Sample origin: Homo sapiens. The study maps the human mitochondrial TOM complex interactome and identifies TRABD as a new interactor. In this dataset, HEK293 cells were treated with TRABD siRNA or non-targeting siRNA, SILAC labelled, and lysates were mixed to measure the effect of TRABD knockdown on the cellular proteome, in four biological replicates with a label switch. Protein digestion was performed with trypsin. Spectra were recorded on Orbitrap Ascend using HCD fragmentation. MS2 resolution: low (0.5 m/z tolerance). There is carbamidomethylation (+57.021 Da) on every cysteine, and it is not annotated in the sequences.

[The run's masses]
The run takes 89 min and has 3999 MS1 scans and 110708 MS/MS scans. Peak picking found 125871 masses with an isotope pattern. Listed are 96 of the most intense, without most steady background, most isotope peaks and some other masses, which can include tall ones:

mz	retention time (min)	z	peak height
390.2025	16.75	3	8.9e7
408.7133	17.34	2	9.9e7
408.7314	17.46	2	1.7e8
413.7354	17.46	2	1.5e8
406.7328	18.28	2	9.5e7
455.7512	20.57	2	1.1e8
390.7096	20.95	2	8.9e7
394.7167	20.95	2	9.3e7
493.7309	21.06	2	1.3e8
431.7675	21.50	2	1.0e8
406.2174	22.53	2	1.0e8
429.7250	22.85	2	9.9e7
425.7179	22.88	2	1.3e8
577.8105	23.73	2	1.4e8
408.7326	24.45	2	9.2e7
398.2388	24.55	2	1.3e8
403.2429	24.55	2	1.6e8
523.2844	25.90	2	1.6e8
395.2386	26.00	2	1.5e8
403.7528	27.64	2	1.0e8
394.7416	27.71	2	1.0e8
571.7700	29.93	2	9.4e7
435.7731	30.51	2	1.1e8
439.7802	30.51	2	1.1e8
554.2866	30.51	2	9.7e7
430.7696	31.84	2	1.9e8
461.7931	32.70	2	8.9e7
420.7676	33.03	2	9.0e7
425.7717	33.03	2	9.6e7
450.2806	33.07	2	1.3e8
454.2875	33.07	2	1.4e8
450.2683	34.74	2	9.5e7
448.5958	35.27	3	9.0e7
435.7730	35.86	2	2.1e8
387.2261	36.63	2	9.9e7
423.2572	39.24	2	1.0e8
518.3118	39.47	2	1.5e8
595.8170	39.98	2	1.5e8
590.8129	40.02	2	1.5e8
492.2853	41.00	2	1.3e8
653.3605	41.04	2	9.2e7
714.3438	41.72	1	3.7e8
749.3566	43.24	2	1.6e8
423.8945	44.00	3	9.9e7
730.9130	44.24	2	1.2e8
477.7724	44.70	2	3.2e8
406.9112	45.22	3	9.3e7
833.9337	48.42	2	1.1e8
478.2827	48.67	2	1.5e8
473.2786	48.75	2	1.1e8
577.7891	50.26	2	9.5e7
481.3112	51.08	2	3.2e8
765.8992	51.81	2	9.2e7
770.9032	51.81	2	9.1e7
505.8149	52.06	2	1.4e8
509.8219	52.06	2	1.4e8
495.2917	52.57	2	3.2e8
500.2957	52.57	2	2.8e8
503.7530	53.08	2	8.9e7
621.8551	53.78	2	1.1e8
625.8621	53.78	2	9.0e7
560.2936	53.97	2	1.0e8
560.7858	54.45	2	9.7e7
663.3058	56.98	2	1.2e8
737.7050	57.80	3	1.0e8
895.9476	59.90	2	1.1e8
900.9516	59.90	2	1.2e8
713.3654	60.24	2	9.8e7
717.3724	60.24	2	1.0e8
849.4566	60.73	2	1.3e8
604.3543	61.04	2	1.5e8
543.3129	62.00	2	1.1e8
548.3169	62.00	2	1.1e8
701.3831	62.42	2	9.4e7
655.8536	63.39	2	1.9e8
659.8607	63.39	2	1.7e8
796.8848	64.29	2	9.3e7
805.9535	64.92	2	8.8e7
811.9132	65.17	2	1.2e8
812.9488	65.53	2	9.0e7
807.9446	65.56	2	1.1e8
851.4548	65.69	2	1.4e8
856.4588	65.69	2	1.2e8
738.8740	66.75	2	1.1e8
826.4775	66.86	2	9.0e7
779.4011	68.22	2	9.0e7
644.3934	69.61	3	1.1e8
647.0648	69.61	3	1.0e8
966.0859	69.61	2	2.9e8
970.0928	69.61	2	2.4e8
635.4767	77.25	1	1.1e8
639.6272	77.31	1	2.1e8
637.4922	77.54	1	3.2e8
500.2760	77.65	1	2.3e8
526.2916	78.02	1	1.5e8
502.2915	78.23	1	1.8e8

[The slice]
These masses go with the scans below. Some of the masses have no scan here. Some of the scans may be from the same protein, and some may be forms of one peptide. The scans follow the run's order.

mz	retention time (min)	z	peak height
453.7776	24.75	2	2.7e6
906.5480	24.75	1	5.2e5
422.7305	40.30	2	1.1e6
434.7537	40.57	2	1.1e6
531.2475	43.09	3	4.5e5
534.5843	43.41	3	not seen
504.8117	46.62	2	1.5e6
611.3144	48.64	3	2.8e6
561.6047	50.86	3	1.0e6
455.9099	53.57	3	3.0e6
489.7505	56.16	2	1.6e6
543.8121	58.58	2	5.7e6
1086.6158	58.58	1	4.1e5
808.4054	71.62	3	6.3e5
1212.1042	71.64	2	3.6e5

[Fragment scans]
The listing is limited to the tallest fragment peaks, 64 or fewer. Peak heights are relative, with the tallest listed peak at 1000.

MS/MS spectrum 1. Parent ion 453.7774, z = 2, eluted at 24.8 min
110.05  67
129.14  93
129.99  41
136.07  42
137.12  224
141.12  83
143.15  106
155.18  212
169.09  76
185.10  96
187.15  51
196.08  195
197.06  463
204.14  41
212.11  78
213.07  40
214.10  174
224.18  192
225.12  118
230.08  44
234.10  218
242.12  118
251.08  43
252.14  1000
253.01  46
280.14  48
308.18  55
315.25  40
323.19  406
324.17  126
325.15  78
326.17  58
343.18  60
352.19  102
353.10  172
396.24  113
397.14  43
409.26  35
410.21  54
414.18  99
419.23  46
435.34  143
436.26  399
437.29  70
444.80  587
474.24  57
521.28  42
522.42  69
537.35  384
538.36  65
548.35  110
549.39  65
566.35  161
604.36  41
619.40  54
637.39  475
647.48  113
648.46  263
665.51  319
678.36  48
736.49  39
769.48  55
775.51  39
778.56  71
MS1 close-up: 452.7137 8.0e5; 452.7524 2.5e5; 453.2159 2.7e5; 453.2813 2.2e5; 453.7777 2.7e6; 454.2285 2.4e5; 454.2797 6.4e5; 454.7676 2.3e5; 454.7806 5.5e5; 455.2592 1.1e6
Interpreted peaks: 155.18 -> y1, 252.14 -> y2, 323.19 -> y3, 436.26 -> y4, 537.35 -> y5, 665.51 -> y6, 778.56 -> y7, 242.12 -> b2, 137.12 -> y1-H2O, 234.10 -> y2-H2O, 419.23 -> y4-NH3, 224.18 -> b2-H2O, 352.19 -> b3-H2O, 353.10 -> b3-NH3, 566.35 -> b5-H2O, 637.39 -> b6-H2O, 214.10 -> a2, 444.80 -> p-H2O²⁺, 437.29 -> y4 isotope, 538.36 -> y5 isotope
Possible sequences: {"QLQTLAPK(+8.01)": "99%"}

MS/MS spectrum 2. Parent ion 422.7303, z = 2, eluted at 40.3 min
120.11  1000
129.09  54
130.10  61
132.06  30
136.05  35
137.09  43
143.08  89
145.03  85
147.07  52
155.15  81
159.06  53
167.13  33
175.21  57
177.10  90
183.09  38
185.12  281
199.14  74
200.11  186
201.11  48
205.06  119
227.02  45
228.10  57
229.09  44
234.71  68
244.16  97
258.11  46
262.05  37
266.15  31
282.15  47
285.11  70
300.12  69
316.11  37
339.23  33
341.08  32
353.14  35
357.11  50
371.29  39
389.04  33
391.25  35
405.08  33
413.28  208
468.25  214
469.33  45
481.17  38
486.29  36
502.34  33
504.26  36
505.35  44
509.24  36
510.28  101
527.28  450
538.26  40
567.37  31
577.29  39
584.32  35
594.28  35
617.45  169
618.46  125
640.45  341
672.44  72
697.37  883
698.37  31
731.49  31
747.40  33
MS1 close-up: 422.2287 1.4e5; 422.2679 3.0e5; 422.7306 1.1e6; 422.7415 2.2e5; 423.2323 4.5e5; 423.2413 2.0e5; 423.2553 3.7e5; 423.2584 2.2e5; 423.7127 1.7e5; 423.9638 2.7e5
Interpreted peaks: 185.12 -> y1, 413.28 -> y3, 527.28 -> y4, 640.45 -> y5, 697.37 -> y6, 205.06 -> b2, 167.13 -> y1-H2O, 282.15 -> y2-H2O, 509.24 -> y4-H2O, 510.28 -> y4-NH3, 177.10 -> a2, 698.37 -> y6 isotope
Possible sequences: {"FGLNIDR(+10.01)": "99%"}

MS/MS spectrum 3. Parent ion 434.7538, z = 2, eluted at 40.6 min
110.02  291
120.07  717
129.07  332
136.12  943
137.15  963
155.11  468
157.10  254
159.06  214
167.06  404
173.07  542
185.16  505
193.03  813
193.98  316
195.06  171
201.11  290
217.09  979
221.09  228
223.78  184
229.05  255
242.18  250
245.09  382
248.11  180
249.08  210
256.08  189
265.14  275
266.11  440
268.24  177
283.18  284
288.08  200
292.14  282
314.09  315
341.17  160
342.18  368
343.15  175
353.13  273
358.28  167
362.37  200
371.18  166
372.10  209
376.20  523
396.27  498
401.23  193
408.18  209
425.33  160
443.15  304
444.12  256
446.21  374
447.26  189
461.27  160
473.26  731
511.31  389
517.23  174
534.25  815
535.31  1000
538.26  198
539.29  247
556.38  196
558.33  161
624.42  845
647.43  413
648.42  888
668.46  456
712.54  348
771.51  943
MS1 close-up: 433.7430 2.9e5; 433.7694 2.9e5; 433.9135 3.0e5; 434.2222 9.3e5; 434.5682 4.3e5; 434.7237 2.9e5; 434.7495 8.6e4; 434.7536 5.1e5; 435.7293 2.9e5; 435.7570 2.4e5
Interpreted peaks: 155.11 -> y1, 283.18 -> y2, 396.27 -> y3, 511.31 -> y4, 624.42 -> y5, 771.51 -> y6, 245.09 -> b2, 358.28 -> b3, 473.26 -> b4, 137.15 -> y1-H2O, 265.14 -> y2-H2O, 217.09 -> a2, 558.33 -> a5, 120.07 -> imm F
Possible sequences: {"PFLDIQK(+8.01)": "99%"}

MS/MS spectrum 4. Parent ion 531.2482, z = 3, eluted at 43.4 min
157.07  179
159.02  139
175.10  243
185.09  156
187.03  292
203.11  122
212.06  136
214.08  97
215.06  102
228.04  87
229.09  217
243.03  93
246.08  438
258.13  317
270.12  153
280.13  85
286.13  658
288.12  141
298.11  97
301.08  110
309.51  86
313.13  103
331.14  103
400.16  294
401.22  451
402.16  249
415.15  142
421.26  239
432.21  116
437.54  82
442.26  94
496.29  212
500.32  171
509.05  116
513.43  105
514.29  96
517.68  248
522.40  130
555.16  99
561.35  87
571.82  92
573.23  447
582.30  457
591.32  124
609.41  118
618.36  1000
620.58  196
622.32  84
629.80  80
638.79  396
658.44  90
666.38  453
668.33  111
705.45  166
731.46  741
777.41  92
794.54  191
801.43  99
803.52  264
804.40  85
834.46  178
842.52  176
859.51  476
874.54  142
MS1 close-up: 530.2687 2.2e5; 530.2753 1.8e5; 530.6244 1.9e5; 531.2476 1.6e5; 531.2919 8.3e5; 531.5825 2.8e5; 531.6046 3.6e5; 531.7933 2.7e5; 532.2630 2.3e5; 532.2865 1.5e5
Interpreted peaks: 175.10 -> y1, 496.29 -> y4, 609.41 -> y5, 666.38 -> y6, 803.52 -> y7, 874.54 -> y8, 517.68 -> y9²⁺, 582.30 -> y10²⁺, 638.79 -> y11²⁺, 421.26 -> y3-H2O, 591.32 -> y5-H2O, 629.80 -> y11-H2O²⁺, 298.11 -> b2-H2O, 288.12 -> a2, 401.22 -> a3, 159.02 -> imm W, 804.40 -> y7 isotope
Possible sequences: {"EWIECAHGIGYTR": "99%"}

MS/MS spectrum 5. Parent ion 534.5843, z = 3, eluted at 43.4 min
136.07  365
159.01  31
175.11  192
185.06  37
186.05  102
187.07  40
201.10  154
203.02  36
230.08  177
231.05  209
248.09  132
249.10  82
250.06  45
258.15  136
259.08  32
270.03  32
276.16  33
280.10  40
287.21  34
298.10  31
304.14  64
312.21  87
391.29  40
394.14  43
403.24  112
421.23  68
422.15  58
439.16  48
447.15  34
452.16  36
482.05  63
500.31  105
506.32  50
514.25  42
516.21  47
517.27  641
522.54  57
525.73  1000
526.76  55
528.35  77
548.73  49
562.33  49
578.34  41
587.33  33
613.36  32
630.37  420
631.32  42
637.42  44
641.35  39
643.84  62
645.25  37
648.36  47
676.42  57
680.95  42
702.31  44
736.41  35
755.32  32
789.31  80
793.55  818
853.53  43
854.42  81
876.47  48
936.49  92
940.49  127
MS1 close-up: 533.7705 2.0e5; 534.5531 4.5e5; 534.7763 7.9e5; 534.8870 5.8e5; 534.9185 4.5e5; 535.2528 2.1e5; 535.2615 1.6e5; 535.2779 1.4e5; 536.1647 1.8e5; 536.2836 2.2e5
Interpreted peaks: 185.06 -> y1, 506.32 -> y4, 676.42 -> y6, 587.33 -> y10²⁺, 643.84 -> y11²⁺, 789.31 -> b6, 548.73 -> b9²⁺, 298.10 -> b2-H2O, 136.07 -> imm Y, 159.01 -> imm W
Possible sequences: {"EWIECAHGIGYTR(+10.01)": "45%"}

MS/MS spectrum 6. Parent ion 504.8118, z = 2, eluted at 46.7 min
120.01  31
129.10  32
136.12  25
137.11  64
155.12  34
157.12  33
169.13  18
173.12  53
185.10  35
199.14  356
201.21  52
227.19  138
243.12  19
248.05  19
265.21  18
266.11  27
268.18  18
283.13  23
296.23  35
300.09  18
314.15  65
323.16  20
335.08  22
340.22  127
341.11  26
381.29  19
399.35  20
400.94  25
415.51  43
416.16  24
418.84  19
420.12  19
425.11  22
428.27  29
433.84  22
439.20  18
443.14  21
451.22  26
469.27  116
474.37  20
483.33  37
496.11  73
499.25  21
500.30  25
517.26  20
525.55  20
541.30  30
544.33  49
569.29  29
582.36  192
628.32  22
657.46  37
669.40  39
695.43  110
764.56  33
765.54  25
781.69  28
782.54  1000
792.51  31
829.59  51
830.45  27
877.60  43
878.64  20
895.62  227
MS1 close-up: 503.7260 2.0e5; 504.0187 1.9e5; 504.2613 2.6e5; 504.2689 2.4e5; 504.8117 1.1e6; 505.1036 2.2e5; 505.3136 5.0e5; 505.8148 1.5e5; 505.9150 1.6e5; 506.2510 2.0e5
Interpreted peaks: 155.12 -> y1, 283.13 -> y2, 340.22 -> y3, 469.27 -> y4, 582.36 -> y5, 695.43 -> y6, 782.54 -> y7, 895.62 -> y8, 227.19 -> b2, 314.15 -> b3, 669.40 -> b6, 137.11 -> y1-H2O, 266.11 -> y2-NH3, 451.22 -> y4-H2O, 877.60 -> y8-H2O, 296.23 -> b3-H2O, 199.14 -> a2, 878.64 -> y8-H2O isotope
Possible sequences: {"ILSLLEGQK(+8.01)": "99%"}

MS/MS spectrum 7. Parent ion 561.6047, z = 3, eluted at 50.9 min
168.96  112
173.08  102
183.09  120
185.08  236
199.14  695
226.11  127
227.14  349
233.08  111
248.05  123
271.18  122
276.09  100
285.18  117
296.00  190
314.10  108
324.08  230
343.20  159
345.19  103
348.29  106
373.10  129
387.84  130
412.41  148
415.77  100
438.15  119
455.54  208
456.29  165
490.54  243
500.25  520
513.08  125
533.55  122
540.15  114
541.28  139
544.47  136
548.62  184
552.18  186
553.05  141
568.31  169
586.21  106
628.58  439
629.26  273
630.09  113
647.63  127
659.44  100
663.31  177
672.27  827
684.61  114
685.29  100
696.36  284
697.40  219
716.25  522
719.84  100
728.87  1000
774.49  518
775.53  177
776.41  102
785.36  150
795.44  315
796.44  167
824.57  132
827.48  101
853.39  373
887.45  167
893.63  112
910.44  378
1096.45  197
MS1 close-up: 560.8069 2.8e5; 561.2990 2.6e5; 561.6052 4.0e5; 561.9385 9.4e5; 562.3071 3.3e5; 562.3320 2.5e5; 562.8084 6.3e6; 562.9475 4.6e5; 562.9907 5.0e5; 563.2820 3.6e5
Interpreted peaks: 185.08 -> y1, 500.25 -> y4, 629.26 -> y5, 716.25 -> y6, 853.39 -> y7, 910.44 -> y8, 1096.45 -> y9, 548.62 -> y9²⁺, 628.58 -> y10²⁺, 672.27 -> y11²⁺, 728.87 -> y12²⁺, 785.36 -> y13²⁺, 227.14 -> b2, 415.77 -> b7²⁺, 684.61 -> b12²⁺, 199.14 -> a2, 630.09 -> y5 isotope
Possible sequences: {"LLISCWGHSEPSMR(+10.01)": "99%"}

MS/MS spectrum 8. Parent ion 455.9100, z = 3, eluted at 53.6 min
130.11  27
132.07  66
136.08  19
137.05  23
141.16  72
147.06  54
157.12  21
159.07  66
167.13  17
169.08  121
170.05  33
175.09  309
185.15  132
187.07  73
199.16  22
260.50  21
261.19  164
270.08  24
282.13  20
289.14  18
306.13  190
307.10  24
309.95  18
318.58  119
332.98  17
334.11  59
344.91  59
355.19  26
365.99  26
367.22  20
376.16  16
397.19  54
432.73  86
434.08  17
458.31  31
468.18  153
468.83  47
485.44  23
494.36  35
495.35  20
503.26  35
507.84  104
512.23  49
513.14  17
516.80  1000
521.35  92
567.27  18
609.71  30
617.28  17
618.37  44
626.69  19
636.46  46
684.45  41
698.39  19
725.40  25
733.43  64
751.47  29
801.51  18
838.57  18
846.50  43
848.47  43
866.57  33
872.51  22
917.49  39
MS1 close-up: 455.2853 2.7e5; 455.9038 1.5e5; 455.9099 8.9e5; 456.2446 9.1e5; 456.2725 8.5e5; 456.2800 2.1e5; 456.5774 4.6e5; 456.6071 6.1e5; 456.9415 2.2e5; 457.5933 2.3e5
Interpreted peaks: 185.15 -> y1, 521.35 -> y4, 261.19 -> y4²⁺, 636.46 -> y5, 318.58 -> y5²⁺, 751.47 -> y6, 432.73 -> y7²⁺, 468.18 -> y8²⁺, 516.80 -> y9²⁺, 334.11 -> b2, 507.84 -> y9-H2O²⁺, 306.13 -> a2, 159.07 -> imm W
Possible sequences: {"FWPAIDDGLR(+10.01)R(+10.01)": "99%"}

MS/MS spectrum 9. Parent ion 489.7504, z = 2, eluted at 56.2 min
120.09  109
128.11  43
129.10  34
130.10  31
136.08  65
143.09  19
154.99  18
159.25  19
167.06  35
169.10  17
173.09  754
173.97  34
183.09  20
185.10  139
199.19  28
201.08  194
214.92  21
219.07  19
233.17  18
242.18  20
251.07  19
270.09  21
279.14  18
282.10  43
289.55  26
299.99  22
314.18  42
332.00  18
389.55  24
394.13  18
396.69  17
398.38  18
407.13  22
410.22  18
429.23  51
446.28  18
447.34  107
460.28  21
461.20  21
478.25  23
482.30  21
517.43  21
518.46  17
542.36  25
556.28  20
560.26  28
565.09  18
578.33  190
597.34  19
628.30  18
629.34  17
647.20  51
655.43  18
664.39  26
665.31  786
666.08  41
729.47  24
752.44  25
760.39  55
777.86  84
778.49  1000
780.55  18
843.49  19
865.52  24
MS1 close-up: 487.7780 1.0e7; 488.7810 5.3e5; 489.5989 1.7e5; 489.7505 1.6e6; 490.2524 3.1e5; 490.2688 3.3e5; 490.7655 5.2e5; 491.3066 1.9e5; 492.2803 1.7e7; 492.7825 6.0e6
Interpreted peaks: 185.10 -> y1, 299.99 -> y2, 447.34 -> y3, 578.33 -> y4, 665.31 -> y5, 778.49 -> y6, 201.08 -> b2, 314.18 -> b3, 167.06 -> y1-H2O, 282.10 -> y2-H2O, 429.23 -> y3-H2O, 560.26 -> y4-H2O, 647.20 -> y5-H2O, 760.39 -> y6-H2O, 173.09 -> a2, 120.09 -> imm F
Possible sequences: {"SIISMFDR(+10.01)": "99%"}

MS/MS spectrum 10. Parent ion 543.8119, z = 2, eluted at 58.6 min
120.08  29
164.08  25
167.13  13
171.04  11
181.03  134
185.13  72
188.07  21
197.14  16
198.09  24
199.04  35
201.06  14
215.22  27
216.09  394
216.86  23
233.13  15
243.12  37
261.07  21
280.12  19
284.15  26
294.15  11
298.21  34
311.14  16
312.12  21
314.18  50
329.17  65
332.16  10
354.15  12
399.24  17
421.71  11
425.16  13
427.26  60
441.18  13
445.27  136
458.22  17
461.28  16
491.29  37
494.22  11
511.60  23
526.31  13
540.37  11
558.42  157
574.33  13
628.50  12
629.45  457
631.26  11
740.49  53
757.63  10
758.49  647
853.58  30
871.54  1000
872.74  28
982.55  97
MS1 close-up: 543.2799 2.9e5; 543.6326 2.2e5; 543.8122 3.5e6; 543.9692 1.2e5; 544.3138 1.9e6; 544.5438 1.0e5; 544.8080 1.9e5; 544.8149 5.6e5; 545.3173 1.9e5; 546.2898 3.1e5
Interpreted peaks: 185.13 -> y1, 298.21 -> y2, 445.27 -> y3, 558.42 -> y4, 629.45 -> y5, 758.49 -> y6, 871.54 -> y7, 216.09 -> b2, 329.17 -> b3, 458.22 -> b4, 740.49 -> y6-H2O, 853.58 -> y7-H2O, 982.55 -> y8-NH3, 491.29 -> y8-H2O²⁺, 198.09 -> b2-H2O, 199.04 -> b2-NH3, 312.12 -> b3-NH3, 188.07 -> a2, 120.08 -> imm F
Possible sequences: {"SQLEAIFLR(+10.01)": "99%"}

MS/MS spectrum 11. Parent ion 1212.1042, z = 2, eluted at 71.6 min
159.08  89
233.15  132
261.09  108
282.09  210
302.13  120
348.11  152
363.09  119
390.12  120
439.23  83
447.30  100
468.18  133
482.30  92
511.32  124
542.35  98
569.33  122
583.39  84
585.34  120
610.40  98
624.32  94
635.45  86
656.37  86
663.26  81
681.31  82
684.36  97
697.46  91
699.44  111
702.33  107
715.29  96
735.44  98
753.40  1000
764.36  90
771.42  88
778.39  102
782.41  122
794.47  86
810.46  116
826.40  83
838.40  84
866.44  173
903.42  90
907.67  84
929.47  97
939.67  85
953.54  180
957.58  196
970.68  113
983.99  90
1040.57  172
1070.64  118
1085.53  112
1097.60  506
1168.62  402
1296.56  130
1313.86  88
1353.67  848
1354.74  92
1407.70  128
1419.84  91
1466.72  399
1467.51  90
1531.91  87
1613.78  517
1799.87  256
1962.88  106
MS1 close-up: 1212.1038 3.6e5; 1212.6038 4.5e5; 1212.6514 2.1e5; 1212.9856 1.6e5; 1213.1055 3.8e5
Interpreted peaks: 282.09 -> y2, 468.18 -> y3, 569.33 -> y4, 656.37 -> y5, 753.40 -> y6, 866.44 -> y7, 953.54 -> y8, 1040.57 -> y9, 1097.60 -> y10, 1168.62 -> y11, 1296.56 -> y12, 1353.67 -> y13, 1466.72 -> y14, 1613.78 -> y15, 1799.87 -> y16, 1962.88 -> y17, 261.09 -> b2, 390.12 -> b3, 624.32 -> b5, 810.46 -> b6, 957.58 -> b7, 1070.64 -> b8, 735.44 -> y6-H2O, 233.15 -> a2, 782.41 -> a6, 929.47 -> a7, 159.08 -> imm W, 1354.74 -> y13 isotope
Possible sequences: {"IFEAYWFLGQAGSSIPSTWPR(+10.01)": "99%"}

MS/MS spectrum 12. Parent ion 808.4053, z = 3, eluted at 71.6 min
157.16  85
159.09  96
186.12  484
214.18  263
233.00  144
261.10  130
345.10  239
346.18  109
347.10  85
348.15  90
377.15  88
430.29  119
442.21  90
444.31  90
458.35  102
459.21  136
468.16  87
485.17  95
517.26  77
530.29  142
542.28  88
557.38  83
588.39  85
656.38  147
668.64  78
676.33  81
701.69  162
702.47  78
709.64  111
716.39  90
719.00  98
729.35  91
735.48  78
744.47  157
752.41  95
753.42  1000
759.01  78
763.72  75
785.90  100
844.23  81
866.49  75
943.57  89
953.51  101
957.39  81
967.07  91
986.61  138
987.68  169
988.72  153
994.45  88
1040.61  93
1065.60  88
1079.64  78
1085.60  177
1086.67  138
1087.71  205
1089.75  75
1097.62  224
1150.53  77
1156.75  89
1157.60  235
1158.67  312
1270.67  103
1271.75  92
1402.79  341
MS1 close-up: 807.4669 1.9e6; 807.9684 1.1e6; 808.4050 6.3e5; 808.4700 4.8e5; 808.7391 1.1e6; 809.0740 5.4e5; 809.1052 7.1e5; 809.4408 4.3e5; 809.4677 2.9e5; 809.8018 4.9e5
Same neutral mass as scan 11, at another charge and at about the same time. Shared peaks include scan 11's b7, y3, y5, y6, y7, y8, y9 and y10.
Interpreted peaks: 468.16 -> y3, 656.38 -> y5, 753.42 -> y6, 866.49 -> y7, 953.51 -> y8, 1040.61 -> y9, 1097.62 -> y10, 261.10 -> b2, 957.39 -> b7, 735.48 -> y6-H2O, 1079.64 -> y10-H2O, 1150.53 -> y11-H2O, 668.64 -> y13-H2O²⁺, 159.09 -> imm W
Possible sequences: {"IFEAYWFLGQAGSSIPSTWPR(+10.01)": "90%"}

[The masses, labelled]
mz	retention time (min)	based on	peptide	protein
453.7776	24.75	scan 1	QLQTLAPK(+8.01)	PLD3
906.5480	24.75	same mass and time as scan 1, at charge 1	QLQTLAPK(+8.01)	PLD3
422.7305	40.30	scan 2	FGLNIDR(+10.01)	NDUFS5
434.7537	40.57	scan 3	PFLDIQK(+8.01)	NDUFS5
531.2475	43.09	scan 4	EWIECAHGIGYTR	NDUFS5
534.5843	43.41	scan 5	EWIECAHGIGYTR(+10.01) (only a guess)	NDUFS5, if the peptide is right
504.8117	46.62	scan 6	ILSLLEGQK(+8.01)	ALDH3A2
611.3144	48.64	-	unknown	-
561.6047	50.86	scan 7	LLISCWGHSEPSMR(+10.01)	PLD3
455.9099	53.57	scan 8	FWPAIDDGLR(+10.01)R(+10.01)	PLD3
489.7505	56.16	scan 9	SIISMFDR(+10.01)	PDCD6
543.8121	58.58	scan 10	SQLEAIFLR(+10.01)	PLD3
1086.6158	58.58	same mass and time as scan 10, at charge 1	SQLEAIFLR(+10.01)	PLD3
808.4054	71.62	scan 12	IFEAYWFLGQAGSSIPSTWPR(+10.01)	PLD3
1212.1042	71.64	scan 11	IFEAYWFLGQAGSSIPSTWPR(+10.01)	PLD3

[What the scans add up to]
- Scans 1, 7, 8, 10, 11 and 12: 5 peptides of 5'-3' exonuclease PLD3 (PLD3, Q8IV08). These scans cover residues 150-157, 247-267, 341-351, 362-375 and 458-466 of its 490 residues.
- Scans 2, 3 and 4: 3 peptides of NADH dehydrogenase [ubiquinone] iron-sulfur protein 5 (NDUFS5, O43920). These scans cover residues 2-8, 10-16 and 39-51 of its 106 residues. Scan 5 may belong here too.